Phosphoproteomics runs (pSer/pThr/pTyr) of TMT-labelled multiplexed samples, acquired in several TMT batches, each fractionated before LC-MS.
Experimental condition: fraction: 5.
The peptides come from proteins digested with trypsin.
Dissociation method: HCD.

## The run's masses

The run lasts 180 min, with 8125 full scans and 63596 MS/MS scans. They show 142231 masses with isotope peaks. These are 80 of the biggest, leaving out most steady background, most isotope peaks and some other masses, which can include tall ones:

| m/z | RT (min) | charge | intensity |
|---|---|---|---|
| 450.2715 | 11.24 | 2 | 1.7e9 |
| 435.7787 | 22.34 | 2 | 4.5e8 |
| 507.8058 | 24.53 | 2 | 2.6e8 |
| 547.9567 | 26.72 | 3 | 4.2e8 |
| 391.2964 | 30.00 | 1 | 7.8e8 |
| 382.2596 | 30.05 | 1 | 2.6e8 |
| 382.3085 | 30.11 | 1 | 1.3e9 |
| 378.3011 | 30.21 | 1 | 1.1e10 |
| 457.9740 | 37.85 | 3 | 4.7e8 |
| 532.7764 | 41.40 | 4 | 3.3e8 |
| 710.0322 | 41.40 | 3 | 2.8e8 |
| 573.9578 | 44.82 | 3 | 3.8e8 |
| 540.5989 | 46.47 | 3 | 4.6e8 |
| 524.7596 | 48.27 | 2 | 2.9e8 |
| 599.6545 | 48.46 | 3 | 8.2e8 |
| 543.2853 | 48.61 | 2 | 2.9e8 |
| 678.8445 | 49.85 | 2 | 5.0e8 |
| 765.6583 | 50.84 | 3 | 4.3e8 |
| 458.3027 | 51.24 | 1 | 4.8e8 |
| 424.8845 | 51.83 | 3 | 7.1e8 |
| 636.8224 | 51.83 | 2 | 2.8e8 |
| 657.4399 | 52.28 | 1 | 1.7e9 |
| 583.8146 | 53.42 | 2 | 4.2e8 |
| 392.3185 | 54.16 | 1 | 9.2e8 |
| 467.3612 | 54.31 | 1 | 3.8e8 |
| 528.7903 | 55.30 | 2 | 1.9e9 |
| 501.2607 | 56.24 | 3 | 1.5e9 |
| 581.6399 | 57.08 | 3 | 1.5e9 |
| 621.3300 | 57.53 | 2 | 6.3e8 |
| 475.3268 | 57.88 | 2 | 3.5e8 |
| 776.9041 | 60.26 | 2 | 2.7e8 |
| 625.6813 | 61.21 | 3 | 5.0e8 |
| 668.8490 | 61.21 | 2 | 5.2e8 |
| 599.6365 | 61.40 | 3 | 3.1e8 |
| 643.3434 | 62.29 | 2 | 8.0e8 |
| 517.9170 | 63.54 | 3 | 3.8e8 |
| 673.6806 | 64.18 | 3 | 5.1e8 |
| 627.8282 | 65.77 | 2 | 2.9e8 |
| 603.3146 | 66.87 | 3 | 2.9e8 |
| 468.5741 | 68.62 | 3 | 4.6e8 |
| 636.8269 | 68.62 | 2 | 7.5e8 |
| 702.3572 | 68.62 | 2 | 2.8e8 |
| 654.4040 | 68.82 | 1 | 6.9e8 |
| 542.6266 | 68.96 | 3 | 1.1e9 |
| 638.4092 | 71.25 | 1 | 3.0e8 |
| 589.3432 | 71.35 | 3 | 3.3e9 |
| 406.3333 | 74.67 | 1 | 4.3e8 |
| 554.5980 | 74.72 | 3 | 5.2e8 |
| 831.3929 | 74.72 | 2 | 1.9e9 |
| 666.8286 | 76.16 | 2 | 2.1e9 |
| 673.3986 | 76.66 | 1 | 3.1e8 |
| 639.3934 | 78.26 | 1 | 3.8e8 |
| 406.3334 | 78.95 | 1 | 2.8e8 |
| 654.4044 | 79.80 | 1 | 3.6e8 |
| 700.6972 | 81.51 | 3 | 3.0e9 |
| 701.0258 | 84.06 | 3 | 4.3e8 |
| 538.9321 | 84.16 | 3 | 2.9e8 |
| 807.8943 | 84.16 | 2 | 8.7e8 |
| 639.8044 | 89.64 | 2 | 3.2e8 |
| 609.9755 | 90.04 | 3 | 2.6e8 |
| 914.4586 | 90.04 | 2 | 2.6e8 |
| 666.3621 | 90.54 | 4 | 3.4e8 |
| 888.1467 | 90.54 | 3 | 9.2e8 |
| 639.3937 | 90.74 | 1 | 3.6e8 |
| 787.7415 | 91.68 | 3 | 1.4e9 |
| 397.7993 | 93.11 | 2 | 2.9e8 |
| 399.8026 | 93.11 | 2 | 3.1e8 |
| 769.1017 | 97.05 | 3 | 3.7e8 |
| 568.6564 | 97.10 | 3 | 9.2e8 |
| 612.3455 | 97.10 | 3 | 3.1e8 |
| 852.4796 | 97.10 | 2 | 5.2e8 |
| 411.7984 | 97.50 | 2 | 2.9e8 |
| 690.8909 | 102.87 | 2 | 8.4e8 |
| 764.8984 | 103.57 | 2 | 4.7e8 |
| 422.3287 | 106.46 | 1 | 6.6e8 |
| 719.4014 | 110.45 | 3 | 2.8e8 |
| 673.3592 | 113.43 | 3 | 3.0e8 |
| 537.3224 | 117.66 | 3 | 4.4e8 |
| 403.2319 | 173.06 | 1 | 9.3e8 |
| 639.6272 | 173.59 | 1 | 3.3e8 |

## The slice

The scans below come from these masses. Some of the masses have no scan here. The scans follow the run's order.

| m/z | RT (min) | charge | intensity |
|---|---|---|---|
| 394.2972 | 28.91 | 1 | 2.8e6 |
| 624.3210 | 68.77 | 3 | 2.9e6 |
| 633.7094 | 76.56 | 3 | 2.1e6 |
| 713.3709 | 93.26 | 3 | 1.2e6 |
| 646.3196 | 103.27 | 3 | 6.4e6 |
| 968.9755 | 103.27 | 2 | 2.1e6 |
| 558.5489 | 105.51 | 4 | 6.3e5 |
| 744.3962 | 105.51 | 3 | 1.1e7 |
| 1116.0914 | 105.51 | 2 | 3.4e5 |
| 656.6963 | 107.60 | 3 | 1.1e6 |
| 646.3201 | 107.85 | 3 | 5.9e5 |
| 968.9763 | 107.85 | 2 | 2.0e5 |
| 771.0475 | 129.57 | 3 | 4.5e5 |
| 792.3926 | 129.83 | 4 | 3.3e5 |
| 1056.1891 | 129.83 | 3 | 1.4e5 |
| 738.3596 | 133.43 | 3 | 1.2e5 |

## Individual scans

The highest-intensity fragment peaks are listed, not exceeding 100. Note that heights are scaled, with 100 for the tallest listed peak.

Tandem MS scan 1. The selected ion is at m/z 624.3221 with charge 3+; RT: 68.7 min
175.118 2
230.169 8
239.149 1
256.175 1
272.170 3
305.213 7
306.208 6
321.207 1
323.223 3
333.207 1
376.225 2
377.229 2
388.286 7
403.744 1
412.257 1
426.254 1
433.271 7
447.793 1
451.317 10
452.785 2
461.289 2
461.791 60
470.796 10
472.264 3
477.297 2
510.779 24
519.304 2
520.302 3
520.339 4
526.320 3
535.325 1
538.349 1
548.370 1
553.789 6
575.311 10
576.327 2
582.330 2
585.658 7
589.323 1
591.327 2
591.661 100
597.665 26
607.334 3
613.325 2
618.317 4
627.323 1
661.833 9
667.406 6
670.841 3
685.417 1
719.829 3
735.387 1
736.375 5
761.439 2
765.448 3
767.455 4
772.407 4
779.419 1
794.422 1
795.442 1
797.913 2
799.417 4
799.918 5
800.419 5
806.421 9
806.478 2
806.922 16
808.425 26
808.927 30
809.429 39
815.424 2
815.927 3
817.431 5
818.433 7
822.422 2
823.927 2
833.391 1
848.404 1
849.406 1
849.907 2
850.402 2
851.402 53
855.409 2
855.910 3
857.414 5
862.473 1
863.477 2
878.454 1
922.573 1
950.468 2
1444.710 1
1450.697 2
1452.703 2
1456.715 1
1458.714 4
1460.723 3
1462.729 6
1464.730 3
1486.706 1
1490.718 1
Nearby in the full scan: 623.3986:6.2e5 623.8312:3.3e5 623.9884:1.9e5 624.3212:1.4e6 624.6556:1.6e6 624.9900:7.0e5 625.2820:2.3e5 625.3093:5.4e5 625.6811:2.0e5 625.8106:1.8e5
Candidate: [TMTpro]-QSSEDVRFS[Phospho]K[TMTpro], 0.95
What each peak is:
  256.18 internal-VR
  305.21 tag ion
  412.26 y(4)-98^2+
  433.27 b(1)
  451.32 y(1)
  461.79 y(5)-98^2+
  510.78 y(5)^2+
  519.30 y(6)-98^2+
  520.30 b(2)
  520.34 y(2)-98
  553.79 b(7)^2+
  589.32 b(3)-18
  591.66 prec-98^3+
  607.33 b(3)
  618.32 y(2)
  627.32 b(8)^2+
  661.83 b(9)-98^2+
  667.41 y(3)-98
  736.38 b(4)
  833.39 b(5)-18
  851.40 b(5)
  922.57 y(5)-98
  950.47 b(6)

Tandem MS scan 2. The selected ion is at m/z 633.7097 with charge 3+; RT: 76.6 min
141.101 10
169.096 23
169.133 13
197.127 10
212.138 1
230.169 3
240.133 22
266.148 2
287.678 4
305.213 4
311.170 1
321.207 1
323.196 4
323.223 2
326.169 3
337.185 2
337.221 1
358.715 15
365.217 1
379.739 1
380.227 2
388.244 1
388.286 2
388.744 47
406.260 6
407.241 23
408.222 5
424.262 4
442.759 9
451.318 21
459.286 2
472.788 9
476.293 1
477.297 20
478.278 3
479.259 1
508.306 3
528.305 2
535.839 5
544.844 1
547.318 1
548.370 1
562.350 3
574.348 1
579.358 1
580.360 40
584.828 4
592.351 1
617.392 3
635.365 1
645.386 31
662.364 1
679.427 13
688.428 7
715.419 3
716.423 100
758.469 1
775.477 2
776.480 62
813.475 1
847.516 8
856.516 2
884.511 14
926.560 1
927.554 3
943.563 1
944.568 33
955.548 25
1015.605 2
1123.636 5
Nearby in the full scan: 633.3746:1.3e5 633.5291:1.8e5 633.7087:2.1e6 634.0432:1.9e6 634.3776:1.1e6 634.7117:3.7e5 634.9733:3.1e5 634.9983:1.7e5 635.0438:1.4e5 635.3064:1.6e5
Candidate: [TMTpro]-TAPAAPAAPAPVEK[TMTpro], 0.99
What each peak is:
  141.10 internal-AP-28
  169.10 internal-AP
  169.13 internal-PV-28
  197.13 internal-PV
  240.13 internal-APA
  266.15 internal-PAP
  305.21 tag ion
  311.17 internal-APAA
  326.17 internal-PVE
  337.19 internal-PAAP
  365.22 internal-PAPV
  379.74 y(4)-18^2+
  380.23 y(4)-17^2+
  388.74 y(4)^2+
  406.26 b(1)
  408.22 internal-PAAPA
  424.26 y(5)^2+
  451.32 y(1)
  459.29 b(2)-18
  472.79 y(6)^2+
  477.30 b(2)
  479.26 internal-PAAPAA
  508.31 y(7)^2+
  562.35 y(2)-18
  574.35 b(3)
  580.36 y(2)
  592.35 y(9)^2+
  617.39 a(4)
  645.39 b(4)
  679.43 y(3)
  688.43 a(5)
  716.42 b(5)
  758.47 y(4)-18
  776.48 y(4)
  813.48 b(6)
  847.52 y(5)
  856.52 a(7)
  884.51 b(7)
  926.56 y(6)-18
  927.55 a(8)
  944.57 y(6)
  955.55 b(8)
  1015.61 y(7)
  1123.64 b(10)

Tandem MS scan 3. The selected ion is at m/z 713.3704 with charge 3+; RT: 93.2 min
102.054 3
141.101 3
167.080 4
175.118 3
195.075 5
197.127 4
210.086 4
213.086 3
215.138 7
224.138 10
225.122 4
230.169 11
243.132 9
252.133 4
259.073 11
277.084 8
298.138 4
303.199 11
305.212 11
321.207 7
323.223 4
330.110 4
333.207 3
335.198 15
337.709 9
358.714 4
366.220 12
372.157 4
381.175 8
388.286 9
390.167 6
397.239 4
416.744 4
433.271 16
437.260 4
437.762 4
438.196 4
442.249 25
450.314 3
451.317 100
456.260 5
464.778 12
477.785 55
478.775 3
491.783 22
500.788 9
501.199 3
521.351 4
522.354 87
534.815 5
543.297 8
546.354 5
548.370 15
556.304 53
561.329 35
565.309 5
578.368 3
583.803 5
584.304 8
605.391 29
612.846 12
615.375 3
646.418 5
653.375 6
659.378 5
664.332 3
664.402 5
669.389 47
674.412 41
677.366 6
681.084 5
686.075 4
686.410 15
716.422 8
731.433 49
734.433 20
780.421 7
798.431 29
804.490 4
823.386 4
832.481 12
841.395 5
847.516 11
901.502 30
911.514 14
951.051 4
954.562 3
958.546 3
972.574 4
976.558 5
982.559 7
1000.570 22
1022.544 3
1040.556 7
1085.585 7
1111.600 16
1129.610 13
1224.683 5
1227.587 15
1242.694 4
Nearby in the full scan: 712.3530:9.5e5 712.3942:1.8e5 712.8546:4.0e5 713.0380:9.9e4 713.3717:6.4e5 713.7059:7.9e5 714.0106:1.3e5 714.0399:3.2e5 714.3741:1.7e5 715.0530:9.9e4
Candidate: [TMTpro]-QQLGTS[Phospho]VELEM[Oxidation]AK[TMTpro], 0.99
What each peak is:
  102.05 E immonium
  215.14 internal-EL-28
  225.12 internal-EL-18
  243.13 internal-EL
  259.07 internal-EM[Oxidation]-18
  277.08 internal-EM[Oxidation]
  303.20 y(3)-64^2+
  305.21 tag ion
  335.20 y(3)^2+
  372.16 internal-LEM[Oxidation]-18
  390.17 internal-LEM[Oxidation]
  433.27 b(1)
  451.32 y(1)
  456.26 y(5)^2+
  522.35 y(2)
  561.33 b(2)
  605.39 y(3)-64
  646.42 a(3)
  669.39 y(3)
  674.41 b(3)
  731.43 b(4)
  734.43 y(4)-64
  780.42 y(4)-18
  798.43 y(4)
  804.49 a(5)
  832.48 b(5)
  847.52 y(5)-64
  901.50 b(6)-98
  911.51 y(5)
  976.56 y(6)-64
  1000.57 b(7)-98
  1022.54 y(6)-18
  1040.56 y(6)
  1129.61 b(8)-98
  1227.59 b(8)
  1242.69 b(9)-98

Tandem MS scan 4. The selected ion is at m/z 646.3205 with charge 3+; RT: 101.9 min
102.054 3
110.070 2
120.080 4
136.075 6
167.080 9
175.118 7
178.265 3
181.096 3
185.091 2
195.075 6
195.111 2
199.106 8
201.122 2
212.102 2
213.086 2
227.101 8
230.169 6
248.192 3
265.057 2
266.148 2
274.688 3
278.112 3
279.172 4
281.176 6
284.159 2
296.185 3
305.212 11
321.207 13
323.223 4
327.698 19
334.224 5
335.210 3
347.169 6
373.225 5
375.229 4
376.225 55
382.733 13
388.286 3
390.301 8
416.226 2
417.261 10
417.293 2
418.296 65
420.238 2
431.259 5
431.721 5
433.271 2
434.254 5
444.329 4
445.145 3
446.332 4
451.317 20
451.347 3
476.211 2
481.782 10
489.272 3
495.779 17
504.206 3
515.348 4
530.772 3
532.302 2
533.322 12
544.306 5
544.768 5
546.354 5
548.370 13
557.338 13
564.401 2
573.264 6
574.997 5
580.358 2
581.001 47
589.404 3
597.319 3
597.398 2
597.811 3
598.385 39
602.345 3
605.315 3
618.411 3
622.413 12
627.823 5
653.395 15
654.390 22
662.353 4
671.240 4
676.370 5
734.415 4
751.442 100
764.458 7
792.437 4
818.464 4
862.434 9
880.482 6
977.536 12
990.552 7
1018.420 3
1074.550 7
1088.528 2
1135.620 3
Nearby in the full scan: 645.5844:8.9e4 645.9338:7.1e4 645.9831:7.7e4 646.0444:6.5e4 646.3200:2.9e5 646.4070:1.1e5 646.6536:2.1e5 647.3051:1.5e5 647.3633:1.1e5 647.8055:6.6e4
Candidate: [TMTpro]-LPT[Phospho]PS[Phospho]PEPPPSVVR, 0.99
What each peak is:
  102.05 E immonium
  167.08 internal-PS-18
  175.12 y(1)
  185.09 internal-PS
  195.11 internal-PP
  199.11 internal-PE-28
  227.10 internal-PE
  265.06 internal-PS[Phospho]
  266.15 internal-PSV-18
  279.17 y(5)^2+
  284.16 internal-PSV
  305.21 tag ion
  327.70 y(6)^2+
  376.23 y(7)^2+
  390.30 a(1)
  418.30 b(1)
  489.27 y(9)^2+
  515.35 b(2)
  557.34 y(5)
  598.39 b(3)-98
  654.39 y(6)
  734.42 y(7)-17
  751.44 y(7)
  862.43 b(5)-98
  880.48 y(8)
  977.54 y(9)
  1088.53 b(7)-98

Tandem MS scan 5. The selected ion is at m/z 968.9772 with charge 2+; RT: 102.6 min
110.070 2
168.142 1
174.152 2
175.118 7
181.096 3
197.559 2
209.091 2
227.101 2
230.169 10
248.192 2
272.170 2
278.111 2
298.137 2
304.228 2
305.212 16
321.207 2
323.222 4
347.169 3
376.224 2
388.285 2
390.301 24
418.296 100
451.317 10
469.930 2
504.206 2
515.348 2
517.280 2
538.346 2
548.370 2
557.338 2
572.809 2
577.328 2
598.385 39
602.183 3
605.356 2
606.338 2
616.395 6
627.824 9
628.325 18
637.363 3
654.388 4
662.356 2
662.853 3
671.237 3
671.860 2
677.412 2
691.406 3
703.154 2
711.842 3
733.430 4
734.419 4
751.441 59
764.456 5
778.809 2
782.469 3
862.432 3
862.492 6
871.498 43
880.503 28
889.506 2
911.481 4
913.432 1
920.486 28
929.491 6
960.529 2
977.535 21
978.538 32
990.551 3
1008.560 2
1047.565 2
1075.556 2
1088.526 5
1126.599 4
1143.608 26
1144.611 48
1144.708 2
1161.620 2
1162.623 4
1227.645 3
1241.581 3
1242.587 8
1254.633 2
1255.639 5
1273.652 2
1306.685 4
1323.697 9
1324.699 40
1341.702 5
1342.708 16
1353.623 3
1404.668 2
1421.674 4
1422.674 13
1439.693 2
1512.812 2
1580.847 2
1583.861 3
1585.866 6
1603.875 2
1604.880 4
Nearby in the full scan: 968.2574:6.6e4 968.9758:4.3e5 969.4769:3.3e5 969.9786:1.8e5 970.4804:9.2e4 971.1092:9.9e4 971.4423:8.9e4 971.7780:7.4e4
The same neutral mass as scan 4, at another charge. Shared peaks include that scan's b(1), b(2), y(1), y(5), y(6), y(7), y(7)^2+ and y(9).
Candidate: [TMTpro]-LPT[Phospho]PS[Phospho]PEPPPSVVR, 0.99
What each peak is:
  175.12 y(1)
  209.09 internal-PE-18
  227.10 internal-PE
  305.21 tag ion
  376.22 y(7)^2+
  390.30 a(1)
  418.30 b(1)
  515.35 b(2)
  557.34 y(5)
  577.33 internal-PPPSVV
  598.39 b(3)-98
  637.36 y(6)-17
  654.39 y(6)
  733.43 y(7)-18
  734.42 y(7)-17
  751.44 y(7)
  862.43 b(5)-98
  977.54 y(9)
  1088.53 b(7)-98
  1143.61 y(11)-98
  1241.58 y(11)
  1421.67 y(13)-98

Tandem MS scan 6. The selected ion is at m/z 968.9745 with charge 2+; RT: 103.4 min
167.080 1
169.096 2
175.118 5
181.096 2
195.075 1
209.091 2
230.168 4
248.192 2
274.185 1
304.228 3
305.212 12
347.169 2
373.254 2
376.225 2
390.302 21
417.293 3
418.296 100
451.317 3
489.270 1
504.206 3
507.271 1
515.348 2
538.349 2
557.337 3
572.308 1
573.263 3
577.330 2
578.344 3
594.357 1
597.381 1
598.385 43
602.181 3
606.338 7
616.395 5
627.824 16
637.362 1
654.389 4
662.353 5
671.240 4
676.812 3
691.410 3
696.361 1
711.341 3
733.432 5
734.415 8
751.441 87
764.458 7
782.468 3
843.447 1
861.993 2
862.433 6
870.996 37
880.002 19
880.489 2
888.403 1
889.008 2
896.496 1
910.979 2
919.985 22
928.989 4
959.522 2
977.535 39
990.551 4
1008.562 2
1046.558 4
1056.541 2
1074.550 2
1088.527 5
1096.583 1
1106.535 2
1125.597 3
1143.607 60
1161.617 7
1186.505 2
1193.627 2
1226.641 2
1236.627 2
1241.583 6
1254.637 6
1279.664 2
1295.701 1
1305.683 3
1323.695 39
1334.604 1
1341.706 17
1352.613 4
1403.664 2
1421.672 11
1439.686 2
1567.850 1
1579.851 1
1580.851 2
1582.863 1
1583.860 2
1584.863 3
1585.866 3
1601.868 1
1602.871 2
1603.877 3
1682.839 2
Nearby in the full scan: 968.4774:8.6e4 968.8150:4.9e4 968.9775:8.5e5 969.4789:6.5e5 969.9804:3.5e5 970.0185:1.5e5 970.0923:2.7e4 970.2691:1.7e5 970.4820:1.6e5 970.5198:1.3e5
The same neutral mass as scan 4, at another charge, but 2 min later. Shared peaks include that scan's y(1), y(5), y(6), y(7), y(7)^2+, y(8), y(9) and y(9)^2+.
Candidate: [TMTpro]-LPT[Phospho]PS[Phospho]PEPPPSVVR, 0.99
What each peak is:
  175.12 y(1)
  274.19 y(2)
  305.21 tag ion
  373.25 y(3)
  376.23 y(7)^2+
  390.30 a(1)
  418.30 b(1)
  489.27 y(9)^2+
  515.35 b(2)
  557.34 y(5)
  572.31 y(11)-98^2+
  577.33 internal-PPPSVV
  598.39 b(3)-98
  637.36 y(6)-17
  654.39 y(6)
  696.36 b(3)
  711.34 y(13)-98^2+
  733.43 y(7)-18
  734.42 y(7)-17
  751.44 y(7)
  862.43 b(5)-98
  880.49 y(8)
  919.99 prec-98^2+
  959.52 y(9)-18
  977.54 y(9)
  1046.56 y(10)-98
  1088.53 b(7)-98
  1143.61 y(11)-98
  1186.51 b(7)
  1241.58 y(11)
  1421.67 y(13)-98

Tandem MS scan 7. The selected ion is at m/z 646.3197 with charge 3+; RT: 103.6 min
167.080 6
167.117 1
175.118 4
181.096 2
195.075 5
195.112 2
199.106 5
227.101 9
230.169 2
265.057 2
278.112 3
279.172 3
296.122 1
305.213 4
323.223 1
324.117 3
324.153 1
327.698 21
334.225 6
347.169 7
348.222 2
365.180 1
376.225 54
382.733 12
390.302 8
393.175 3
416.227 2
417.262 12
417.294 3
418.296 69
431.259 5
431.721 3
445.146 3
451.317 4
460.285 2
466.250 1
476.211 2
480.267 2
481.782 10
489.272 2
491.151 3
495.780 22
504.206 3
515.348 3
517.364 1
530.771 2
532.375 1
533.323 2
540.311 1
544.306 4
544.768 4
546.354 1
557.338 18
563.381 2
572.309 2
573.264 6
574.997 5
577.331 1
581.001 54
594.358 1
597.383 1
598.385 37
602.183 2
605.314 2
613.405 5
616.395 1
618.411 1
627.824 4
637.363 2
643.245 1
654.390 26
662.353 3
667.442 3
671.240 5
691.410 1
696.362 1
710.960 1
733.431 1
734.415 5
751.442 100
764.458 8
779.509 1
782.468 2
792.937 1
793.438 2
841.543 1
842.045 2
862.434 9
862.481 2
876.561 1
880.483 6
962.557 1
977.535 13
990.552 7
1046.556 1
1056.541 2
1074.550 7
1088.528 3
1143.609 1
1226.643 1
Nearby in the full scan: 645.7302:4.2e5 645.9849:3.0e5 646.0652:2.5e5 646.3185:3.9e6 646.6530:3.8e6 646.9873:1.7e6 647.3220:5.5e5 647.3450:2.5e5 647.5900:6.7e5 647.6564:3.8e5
The same precursor as scan 4, but 2 min later. The peaks in common include scan 4's y(5)^2+, y(6), y(6)^2+, y(7), y(7)^2+, y(8), y(9) and y(9)^2+.
Candidate: [TMTpro]-LPT[Phospho]PS[Phospho]PEPPPSVVR, 0.99
What each peak is:
  167.12 internal-PP-28
  175.12 y(1)
  195.11 internal-PP
  199.11 internal-PE-28
  227.10 internal-PE
  265.06 internal-PS[Phospho]
  279.17 y(5)^2+
  305.21 tag ion
  324.15 internal-PEP
  327.70 y(6)^2+
  376.23 y(7)^2+
  390.30 a(1)
  418.30 b(1)
  460.29 y(4)
  480.27 y(9)-18^2+
  489.27 y(9)^2+
  491.15 internal-PS[Phospho]PE
  515.35 b(2)
  540.31 y(5)-17
  557.34 y(5)
  572.31 y(11)-98^2+
  577.33 internal-PPPSVV
  598.39 b(3)-98
  637.36 y(6)-17
  654.39 y(6)
  696.36 b(3)
  733.43 y(7)-18
  734.42 y(7)-17
  751.44 y(7)
  862.43 b(5)-98
  862.48 y(8)-18
  880.48 y(8)
  977.54 y(9)
  1046.56 y(10)-98
  1088.53 b(7)-98
  1143.61 y(11)-98

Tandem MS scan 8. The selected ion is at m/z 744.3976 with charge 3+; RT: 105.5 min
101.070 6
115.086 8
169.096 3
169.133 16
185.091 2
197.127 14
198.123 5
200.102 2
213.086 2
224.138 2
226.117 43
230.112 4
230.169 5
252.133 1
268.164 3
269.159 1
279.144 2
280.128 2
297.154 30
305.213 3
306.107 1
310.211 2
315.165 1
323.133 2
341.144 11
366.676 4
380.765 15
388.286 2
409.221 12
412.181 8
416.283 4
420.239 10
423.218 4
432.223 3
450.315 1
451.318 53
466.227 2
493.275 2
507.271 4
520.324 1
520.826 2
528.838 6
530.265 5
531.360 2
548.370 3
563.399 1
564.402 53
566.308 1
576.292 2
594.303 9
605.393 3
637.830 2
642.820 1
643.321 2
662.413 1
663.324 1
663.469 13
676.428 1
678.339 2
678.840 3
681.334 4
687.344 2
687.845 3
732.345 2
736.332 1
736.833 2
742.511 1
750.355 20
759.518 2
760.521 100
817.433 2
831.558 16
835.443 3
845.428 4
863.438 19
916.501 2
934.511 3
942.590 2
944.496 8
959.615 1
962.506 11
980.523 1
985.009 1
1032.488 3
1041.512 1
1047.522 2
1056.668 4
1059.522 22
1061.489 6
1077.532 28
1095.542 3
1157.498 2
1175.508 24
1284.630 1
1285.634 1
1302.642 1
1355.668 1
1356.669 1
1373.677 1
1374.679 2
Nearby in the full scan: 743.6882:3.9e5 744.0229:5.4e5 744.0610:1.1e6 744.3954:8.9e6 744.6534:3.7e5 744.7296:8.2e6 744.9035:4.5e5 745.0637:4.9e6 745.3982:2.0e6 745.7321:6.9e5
Candidate: [TMTpro]-DSSSS[Phospho]LVDPQAPVIK[TMTpro], 0.95
What each peak is:
  101.07 Q immonium
  169.10 internal-AP
  169.13 internal-PV-28
  185.09 internal-DP-28
  197.13 internal-PV
  198.12 internal-PQ-28
  200.10 internal-QA
  213.09 internal-DP
  226.12 internal-PQ
  268.16 internal-APV
  297.15 internal-PQA
  305.21 tag ion
  310.21 internal-PVI
  341.14 internal-DPQ
  380.77 y(4)^2+
  412.18 internal-DPQA
  416.28 y(5)^2+
  420.24 b(1)
  451.32 y(1)
  493.28 internal-PQAPV
  507.27 b(2)
  520.32 y(7)-17^2+
  520.83 y(7)-17^2+ iso1
  528.84 y(7)^2+
  564.40 y(2)
  566.31 a(3)
  576.29 b(3)-18
  594.30 b(3)
  663.32 b(4)-18
  663.47 y(3)
  681.33 b(4)
  742.51 y(4)-18
  750.36 b(5)-98
  760.52 y(4)
  831.56 y(5)
  863.44 b(6)-98
  942.59 y(6)-17
  959.62 y(6)
  962.51 b(7)-98
  1056.67 y(7)
  1077.53 b(8)-98
  1157.50 b(8)-18
  1175.51 b(8)
  1302.64 b(10)-98
  1373.68 b(11)-98
  1374.68 b(11)-98 iso1

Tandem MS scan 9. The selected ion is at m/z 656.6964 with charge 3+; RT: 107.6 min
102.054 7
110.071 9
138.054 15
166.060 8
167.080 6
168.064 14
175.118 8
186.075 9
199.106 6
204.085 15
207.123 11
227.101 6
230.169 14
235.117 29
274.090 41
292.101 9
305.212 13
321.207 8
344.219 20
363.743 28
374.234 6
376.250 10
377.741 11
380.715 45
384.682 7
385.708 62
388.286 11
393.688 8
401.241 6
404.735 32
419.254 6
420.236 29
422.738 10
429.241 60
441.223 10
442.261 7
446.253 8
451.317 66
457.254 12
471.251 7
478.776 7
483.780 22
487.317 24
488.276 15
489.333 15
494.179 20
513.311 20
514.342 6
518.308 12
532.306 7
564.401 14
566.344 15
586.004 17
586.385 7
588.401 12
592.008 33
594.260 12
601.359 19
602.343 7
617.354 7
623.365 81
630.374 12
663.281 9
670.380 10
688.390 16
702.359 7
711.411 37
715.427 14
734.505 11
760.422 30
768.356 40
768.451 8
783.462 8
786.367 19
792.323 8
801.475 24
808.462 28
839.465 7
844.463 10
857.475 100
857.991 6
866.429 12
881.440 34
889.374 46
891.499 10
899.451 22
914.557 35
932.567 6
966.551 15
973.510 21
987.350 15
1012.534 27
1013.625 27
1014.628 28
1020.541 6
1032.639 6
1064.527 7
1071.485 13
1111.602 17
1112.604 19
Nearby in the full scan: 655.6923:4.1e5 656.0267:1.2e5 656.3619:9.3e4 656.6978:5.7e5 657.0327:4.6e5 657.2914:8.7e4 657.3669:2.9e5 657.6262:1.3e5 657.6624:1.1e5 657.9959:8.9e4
Candidate: [TMTpro]-NS[Phospho]LSILVPHGDK[TMTpro], 0.98
What each peak is:
  110.07 H immonium
  207.12 internal-PH-28
  235.12 internal-PH
  305.21 tag ion
  380.72 y(4)^2+
  419.25 b(1)
  420.24 y(5)-18^2+
  429.24 y(5)^2+
  451.32 y(1)
  478.78 y(6)^2+
  488.28 b(2)-98
  566.34 y(2)
  601.36 b(3)-98
  623.37 y(3)
  688.39 b(4)-98
  760.42 y(4)
  768.36 b(4)-18
  786.37 b(4)
  801.48 b(5)-98
  839.47 y(5)-18
  857.48 y(5)
  881.44 b(5)-18
  899.45 b(5)
  914.56 b(6)-98
  1012.53 b(6)
  1013.63 b(7)-98
  1014.63 b(7)-98 iso1
  1111.60 b(7)
  1112.60 b(7) iso1

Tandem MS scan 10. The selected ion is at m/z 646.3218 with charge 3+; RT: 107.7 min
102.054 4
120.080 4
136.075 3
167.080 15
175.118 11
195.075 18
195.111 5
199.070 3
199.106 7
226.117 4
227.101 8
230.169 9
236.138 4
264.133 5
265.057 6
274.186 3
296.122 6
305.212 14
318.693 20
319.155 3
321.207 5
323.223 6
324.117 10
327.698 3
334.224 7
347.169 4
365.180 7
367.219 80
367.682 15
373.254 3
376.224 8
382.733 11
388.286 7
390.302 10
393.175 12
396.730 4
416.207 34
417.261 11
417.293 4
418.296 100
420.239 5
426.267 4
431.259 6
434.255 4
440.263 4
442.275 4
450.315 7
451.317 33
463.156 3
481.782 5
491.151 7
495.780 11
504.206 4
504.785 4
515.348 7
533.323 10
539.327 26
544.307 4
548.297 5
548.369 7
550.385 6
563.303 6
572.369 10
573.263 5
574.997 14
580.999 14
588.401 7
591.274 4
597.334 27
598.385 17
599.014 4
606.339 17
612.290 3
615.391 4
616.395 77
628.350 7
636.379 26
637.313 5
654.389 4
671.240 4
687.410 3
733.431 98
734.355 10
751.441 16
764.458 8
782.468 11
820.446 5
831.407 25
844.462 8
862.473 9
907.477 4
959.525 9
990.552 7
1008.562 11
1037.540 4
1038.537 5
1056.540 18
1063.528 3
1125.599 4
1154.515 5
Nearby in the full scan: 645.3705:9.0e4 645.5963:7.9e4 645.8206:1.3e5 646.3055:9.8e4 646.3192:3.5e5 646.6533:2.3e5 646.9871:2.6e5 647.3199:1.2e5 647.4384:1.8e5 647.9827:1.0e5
Same neutral mass as scan 5, in a different charge state, but 5 min later. A modification may sit on another residue here, which would move the fragments between the two sites. Shared peaks include scan 5's b(1), b(2) and y(1).
Candidate: [TMTpro]-LPTPS[Phospho]PEPPPS[Phospho]VVR, 0.99
What each peak is:
  102.05 E immonium
  175.12 y(1)
  195.11 internal-PP
  199.11 internal-PT
  227.10 internal-PE
  265.06 internal-PS[Phospho]
  274.19 y(2)
  305.21 tag ion
  318.69 y(6)-98^2+
  319.16 y(5)^2+
  367.22 y(7)-98^2+
  367.68 y(6)^2+
  373.25 y(3)
  390.30 a(1)
  416.21 y(7)^2+
  418.30 b(1)
  442.28 y(4)-98
  463.16 internal-PTPS[Phospho]
  491.15 internal-PS[Phospho]PE
  515.35 b(2)
  539.33 y(5)-98
  588.40 a(3)
  598.39 b(3)-18
  612.29 y(11)-98^2+
  616.40 b(3)
  636.38 y(6)-98
  733.43 y(7)-98
  734.36 y(6)
  782.47 b(5)-98
  831.41 y(7)
  862.47 y(8)-98
  959.53 y(9)-98
  1008.56 b(7)-98

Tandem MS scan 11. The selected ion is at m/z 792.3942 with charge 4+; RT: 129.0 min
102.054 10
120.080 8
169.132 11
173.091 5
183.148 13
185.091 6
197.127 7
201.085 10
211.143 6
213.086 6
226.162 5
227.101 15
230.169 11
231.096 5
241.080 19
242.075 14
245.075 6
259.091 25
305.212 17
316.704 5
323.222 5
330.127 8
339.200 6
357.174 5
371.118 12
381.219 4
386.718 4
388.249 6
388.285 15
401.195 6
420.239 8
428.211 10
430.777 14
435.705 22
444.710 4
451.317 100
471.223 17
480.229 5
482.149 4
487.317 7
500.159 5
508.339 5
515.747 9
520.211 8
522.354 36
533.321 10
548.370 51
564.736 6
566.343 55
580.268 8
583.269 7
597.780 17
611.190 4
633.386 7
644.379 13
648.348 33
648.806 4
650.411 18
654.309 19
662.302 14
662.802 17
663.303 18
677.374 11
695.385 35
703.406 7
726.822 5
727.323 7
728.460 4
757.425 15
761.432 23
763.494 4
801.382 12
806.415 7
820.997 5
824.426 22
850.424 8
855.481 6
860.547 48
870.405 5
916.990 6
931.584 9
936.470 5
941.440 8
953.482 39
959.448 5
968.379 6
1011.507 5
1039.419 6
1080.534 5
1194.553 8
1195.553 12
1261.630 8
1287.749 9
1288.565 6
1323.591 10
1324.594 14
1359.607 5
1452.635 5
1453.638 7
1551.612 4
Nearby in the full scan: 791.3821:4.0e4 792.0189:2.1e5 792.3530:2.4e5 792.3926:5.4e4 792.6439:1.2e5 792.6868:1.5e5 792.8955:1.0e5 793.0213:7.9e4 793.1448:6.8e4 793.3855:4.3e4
Candidate: [TMTpro]-T[Phospho]VS[Phospho]FSAAEEAPVPEPSTAAPLQAK[TMTpro], 0.98
What each peak is:
  102.05 E immonium
  120.08 F immonium
  226.16 y(1)^2+
  305.21 tag ion
  330.13 internal-AEE
  339.20 internal-PLQ
  357.17 internal-PSTA
  428.21 internal-PSTAA
  430.78 y(5)^2+
  451.32 y(1)
  487.32 b(2)-98
  522.35 y(2)
  583.27 internal-PEPSTA
  633.39 y(3)-17
  644.38 y(10)^2+
  650.41 y(3)
  654.31 b(3)-98
  757.43 y(12)^2+
  763.49 y(4)
  801.38 b(4)-98
  855.48 y(14)^2+
  860.55 y(5)
  931.58 y(6)
  959.45 b(6)-98
  968.38 b(5)-18
  1039.42 b(6)-18
  1287.75 y(10)
  1288.57 b(9)-98
  1359.61 b(10)-98

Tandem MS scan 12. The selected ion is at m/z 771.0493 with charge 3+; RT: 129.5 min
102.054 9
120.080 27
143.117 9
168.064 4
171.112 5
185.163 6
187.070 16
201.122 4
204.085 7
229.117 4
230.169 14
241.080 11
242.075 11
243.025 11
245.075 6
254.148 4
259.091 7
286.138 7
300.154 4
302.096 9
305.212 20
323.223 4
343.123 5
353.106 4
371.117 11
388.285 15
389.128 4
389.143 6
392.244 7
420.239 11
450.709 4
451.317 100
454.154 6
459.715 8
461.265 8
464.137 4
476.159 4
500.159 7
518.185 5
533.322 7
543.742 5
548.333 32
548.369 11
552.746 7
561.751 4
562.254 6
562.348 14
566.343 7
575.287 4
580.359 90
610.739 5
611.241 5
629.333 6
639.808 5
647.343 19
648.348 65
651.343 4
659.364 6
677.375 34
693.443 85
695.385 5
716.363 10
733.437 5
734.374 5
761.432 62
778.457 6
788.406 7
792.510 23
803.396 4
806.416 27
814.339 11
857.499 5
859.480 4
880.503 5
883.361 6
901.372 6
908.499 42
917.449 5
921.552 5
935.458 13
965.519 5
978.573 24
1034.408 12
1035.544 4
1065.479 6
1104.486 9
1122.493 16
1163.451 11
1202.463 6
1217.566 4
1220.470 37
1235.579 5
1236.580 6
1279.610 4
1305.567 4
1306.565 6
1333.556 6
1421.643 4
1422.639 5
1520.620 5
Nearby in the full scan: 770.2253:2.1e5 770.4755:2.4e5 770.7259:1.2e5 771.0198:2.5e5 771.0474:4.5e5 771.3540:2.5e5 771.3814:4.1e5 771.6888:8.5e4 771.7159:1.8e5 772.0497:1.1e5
Candidate: [TMTpro]-SS[Phospho]WSSDEGIGEVLEK[TMTpro], 0.95
What each peak is:
  102.05 E immonium
  143.12 internal-GI-28
  171.11 internal-GI
  187.07 internal-EG
  201.12 internal-EV-28
  229.12 internal-EV
  245.08 internal-DE
  286.14 internal-GEV
  300.15 internal-EGI
  302.10 internal-DEG
  305.21 tag ion
  389.13 internal-SDEG
  392.24 b(1)
  451.32 y(1)
  461.27 b(2)-98
  562.35 y(2)-18
  580.36 y(2)
  647.34 b(3)-98
  693.44 y(3)
  734.37 b(4)-98
  792.51 y(4)
  814.34 b(4)-18
  901.37 b(5)-18
  921.55 y(5)
  978.57 y(6)
  1034.41 b(6)
  1065.48 b(7)-98
  1122.49 b(8)-98
  1163.45 b(7)
  1202.46 b(8)-18
  1220.47 b(8)
  1235.58 b(9)-98
  1236.58 b(9)-98 iso1
  1305.57 a(9)
  1306.57 a(9) iso1
  1333.56 b(9)
  1421.64 b(11)-98
  1422.64 b(11)-98 iso1

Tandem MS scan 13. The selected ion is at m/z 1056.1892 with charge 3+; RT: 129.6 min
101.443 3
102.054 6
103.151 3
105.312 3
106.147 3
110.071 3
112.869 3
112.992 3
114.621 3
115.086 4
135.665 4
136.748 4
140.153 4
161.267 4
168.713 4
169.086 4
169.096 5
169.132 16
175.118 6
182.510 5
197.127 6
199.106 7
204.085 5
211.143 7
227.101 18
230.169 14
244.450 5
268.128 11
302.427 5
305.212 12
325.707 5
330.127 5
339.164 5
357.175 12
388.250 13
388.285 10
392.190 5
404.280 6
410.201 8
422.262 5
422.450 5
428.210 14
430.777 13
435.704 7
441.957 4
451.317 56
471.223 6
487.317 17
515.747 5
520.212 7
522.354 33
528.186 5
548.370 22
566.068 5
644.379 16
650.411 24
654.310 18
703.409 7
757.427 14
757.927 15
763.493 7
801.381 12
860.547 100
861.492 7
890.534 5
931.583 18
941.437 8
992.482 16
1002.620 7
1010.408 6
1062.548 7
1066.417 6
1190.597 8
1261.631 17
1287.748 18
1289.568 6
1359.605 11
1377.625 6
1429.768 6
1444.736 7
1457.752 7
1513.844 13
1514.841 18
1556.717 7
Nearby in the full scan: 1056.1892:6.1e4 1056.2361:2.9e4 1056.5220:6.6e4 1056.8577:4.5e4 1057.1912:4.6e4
The same neutral mass as scan 11, in a different charge state. Shared peaks include that scan's y(3), y(4), y(5), y(5)^2+, y(6), y(10), y(10)^2+ and y(12)^2+.
Candidate: [TMTpro]-T[Phospho]VS[Phospho]FSAAEEAPVPEPSTAAPLQAK[TMTpro], 0.90; or [TMTpro]-T[Phospho]VSFS[Phospho]AAEEAPVPEPSTAAPLQAK[TMTpro], 0.10
What each peak is, assuming the first:
  102.05 E immonium
  169.10 internal-AP
  169.13 internal-PV-28
  197.13 internal-PV
  199.11 internal-PE-28
  211.14 internal-PL
  227.10 internal-PE
  305.21 tag ion
  325.71 y(3)^2+
  330.13 internal-AEE
  357.18 internal-PSTA
  422.26 y(5)-17^2+
  428.21 internal-PSTAA
  430.78 y(5)^2+
  451.32 y(1)
  487.32 b(2)-98
  522.35 y(2)
  644.38 y(10)^2+
  650.41 y(3)
  654.31 b(3)-98
  757.43 y(12)^2+
  757.93 y(12)^2+ iso1
  763.49 y(4)
  801.38 b(4)-98
  860.55 y(5)
  931.58 y(6)
  1002.62 y(7)
  1287.75 y(10)
  1359.61 b(10)-98
  1513.84 y(12)
  1514.84 y(12) iso1

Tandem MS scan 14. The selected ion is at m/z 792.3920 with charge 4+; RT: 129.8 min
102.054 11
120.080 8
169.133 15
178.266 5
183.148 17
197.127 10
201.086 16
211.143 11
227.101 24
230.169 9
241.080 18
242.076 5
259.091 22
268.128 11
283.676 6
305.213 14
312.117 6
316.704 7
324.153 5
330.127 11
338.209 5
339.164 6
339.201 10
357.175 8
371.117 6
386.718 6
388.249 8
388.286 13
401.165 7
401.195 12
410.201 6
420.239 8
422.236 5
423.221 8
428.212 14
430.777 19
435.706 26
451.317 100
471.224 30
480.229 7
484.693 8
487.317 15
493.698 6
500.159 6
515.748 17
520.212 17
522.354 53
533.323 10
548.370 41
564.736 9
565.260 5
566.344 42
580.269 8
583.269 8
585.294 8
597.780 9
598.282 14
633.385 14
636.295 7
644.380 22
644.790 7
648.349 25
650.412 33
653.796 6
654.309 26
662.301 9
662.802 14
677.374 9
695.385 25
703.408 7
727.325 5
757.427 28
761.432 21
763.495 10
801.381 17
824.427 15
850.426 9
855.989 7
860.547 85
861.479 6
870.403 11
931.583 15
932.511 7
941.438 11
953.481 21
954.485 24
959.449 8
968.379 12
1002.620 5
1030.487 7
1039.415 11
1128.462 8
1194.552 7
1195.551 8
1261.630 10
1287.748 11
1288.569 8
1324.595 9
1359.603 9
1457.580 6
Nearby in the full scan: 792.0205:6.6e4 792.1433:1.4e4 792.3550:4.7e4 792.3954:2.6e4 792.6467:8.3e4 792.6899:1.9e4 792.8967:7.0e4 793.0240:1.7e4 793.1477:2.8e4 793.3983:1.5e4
Same neutral mass as scan 13, at another charge and at about the same time. Shared peaks include scan 13's y(4), y(5), y(5)^2+, y(6), y(7), y(10), y(10)^2+ and y(12)^2+.
Candidate: [TMTpro]-T[Phospho]VS[Phospho]FSAAEEAPVPEPSTAAPLQAK[TMTpro], 0.99
What each peak is:
  102.05 E immonium
  120.08 F immonium
  305.21 tag ion
  312.12 internal-AEE-18
  324.15 internal-PEP
  330.13 internal-AEE
  339.20 internal-PLQ
  357.18 internal-PSTA
  401.17 internal-AAEE
  423.22 internal-PVPE
  428.21 internal-PSTAA
  430.78 y(5)^2+
  451.32 y(1)
  487.32 b(2)-98
  522.35 y(2)
  583.27 internal-PEPSTA
  585.29 b(2)
  633.39 y(3)-17
  644.38 y(10)^2+
  650.41 y(3)
  654.31 b(3)-98
  757.43 y(12)^2+
  763.50 y(4)
  801.38 b(4)-98
  860.55 y(5)
  931.58 y(6)
  959.45 b(6)-98
  968.38 b(5)-18
  1002.62 y(7)
  1030.49 b(7)-98
  1039.42 b(6)-18
  1128.46 b(7)
  1287.75 y(10)
  1288.57 b(9)-98
  1359.60 b(10)-98
  1457.58 b(10)

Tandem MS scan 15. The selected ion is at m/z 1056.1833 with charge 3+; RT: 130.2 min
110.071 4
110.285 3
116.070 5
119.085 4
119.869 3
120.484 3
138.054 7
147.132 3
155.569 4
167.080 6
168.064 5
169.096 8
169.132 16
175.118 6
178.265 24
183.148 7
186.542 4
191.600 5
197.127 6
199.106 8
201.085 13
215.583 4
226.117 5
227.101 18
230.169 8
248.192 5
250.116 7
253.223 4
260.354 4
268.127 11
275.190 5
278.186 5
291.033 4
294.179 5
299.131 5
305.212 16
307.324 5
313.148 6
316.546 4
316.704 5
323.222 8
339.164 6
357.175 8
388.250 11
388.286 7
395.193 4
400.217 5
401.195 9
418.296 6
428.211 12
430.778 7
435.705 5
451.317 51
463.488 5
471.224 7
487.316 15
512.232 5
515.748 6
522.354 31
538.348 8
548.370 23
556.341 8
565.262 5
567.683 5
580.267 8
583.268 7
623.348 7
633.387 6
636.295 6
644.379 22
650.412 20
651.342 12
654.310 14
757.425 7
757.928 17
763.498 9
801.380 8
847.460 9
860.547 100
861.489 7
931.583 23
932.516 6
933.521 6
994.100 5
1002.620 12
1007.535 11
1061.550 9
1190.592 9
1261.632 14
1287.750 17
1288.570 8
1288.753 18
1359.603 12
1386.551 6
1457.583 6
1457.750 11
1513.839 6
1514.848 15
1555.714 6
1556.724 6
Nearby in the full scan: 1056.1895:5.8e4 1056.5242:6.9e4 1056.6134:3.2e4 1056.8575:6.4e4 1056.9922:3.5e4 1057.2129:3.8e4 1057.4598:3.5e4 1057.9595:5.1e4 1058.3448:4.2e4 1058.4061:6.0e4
The same neutral mass as scan 14, in a different charge state and at about the same time. Shared peaks include scan 14's y(4), y(5), y(5)^2+, y(6), y(7), y(10), y(10)^2+ and y(12)^2+.
Candidate: [TMTpro]-T[Phospho]VS[Phospho]FSAAEEAPVPEPSTAAPLQAK[TMTpro], 0.98
What each peak is:
  294.18 internal-PVP
  305.21 tag ion
  357.18 internal-PSTA
  428.21 internal-PSTAA
  430.78 y(5)^2+
  451.32 y(1)
  487.32 b(2)-98
  512.23 internal-PEPST
  522.35 y(2)
  583.27 internal-PEPSTA
  633.39 y(3)-17
  644.38 y(10)^2+
  650.41 y(3)
  654.31 b(3)-98
  757.43 y(12)^2+
  763.50 y(4)
  801.38 b(4)-98
  860.55 y(5)
  931.58 y(6)
  1002.62 y(7)
  1287.75 y(10)
  1288.57 b(9)-98
  1288.75 y(10) iso1
  1359.60 b(10)-98
  1386.55 b(9)
  1457.58 b(10)
  1513.84 y(12)
  1555.71 b(12)-98
  1556.72 b(12)-98 iso1

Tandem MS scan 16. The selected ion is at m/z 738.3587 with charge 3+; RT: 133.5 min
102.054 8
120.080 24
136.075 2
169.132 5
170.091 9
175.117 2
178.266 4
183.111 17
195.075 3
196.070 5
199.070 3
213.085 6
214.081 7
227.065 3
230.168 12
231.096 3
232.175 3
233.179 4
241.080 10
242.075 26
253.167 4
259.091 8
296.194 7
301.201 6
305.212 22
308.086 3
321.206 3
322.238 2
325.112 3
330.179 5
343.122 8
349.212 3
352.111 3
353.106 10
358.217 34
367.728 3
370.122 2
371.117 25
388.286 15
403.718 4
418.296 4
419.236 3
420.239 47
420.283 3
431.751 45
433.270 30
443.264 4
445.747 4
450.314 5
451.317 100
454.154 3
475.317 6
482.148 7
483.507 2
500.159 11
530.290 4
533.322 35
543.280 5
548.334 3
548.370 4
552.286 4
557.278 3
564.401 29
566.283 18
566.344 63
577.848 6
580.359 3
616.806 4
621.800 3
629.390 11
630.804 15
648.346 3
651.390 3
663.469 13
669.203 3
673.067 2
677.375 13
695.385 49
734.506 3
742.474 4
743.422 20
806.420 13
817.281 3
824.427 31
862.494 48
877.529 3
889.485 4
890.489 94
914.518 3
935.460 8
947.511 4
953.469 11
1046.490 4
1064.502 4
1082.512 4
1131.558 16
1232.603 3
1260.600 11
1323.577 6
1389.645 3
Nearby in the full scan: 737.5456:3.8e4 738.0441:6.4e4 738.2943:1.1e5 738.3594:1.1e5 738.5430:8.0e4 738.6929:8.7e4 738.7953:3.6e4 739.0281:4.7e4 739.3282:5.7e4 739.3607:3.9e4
Candidate: [TMTpro]-LLS[Phospho]QGM[Oxidation]TEEEEDK[TMTpro], 0.65; or [TMTpro]-LLSQGM[Oxidation]T[Phospho]EEEEDK[TMTpro], 0.15
What each peak is, assuming the first:
  102.05 E immonium
  305.21 tag ion
  418.30 b(1)
  451.32 y(1)
  548.33 y(2)-18
  566.34 y(2)
  677.38 y(3)-18
  695.39 y(3)
  806.42 y(4)-18
  824.43 y(4)
  935.46 y(5)-18
  953.47 y(5)
  1064.50 y(6)-18
  1082.51 y(6)

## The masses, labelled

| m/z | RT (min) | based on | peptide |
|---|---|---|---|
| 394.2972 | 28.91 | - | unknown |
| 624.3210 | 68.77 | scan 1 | [TMTpro]-QSSEDVRFS[Phospho]K[TMTpro] |
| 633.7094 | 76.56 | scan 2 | [TMTpro]-TAPAAPAAPAPVEK[TMTpro] |
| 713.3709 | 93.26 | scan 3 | [TMTpro]-QQLGTS[Phospho]VELEM[Oxidation]AK[TMTpro] |
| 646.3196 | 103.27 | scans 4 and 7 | [TMTpro]-LPT[Phospho]PS[Phospho]PEPPPSVVR |
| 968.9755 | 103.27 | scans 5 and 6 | [TMTpro]-LPT[Phospho]PS[Phospho]PEPPPSVVR |
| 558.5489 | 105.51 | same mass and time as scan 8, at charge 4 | [TMTpro]-DSSSS[Phospho]LVDPQAPVIK[TMTpro] |
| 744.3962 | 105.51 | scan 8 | [TMTpro]-DSSSS[Phospho]LVDPQAPVIK[TMTpro] |
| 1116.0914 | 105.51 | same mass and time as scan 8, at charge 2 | [TMTpro]-DSSSS[Phospho]LVDPQAPVIK[TMTpro] |
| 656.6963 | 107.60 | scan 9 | [TMTpro]-NS[Phospho]LSILVPHGDK[TMTpro] |
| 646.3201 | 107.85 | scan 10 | [TMTpro]-LPTPS[Phospho]PEPPPS[Phospho]VVR |
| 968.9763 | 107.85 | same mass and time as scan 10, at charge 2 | [TMTpro]-LPTPS[Phospho]PEPPPS[Phospho]VVR |
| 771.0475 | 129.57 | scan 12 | [TMTpro]-SS[Phospho]WSSDEGIGEVLEK[TMTpro] |
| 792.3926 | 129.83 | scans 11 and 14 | [TMTpro]-T[Phospho]VS[Phospho]FSAAEEAPVPEPSTAAPLQAK[TMTpro] |
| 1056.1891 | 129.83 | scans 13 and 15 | [TMTpro]-T[Phospho]VS[Phospho]FSAAEEAPVPEPSTAAPLQAK[TMTpro] |
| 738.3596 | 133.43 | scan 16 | [TMTpro]-LLS[Phospho]QGM[Oxidation]TEEEEDK[TMTpro] (uncertain) |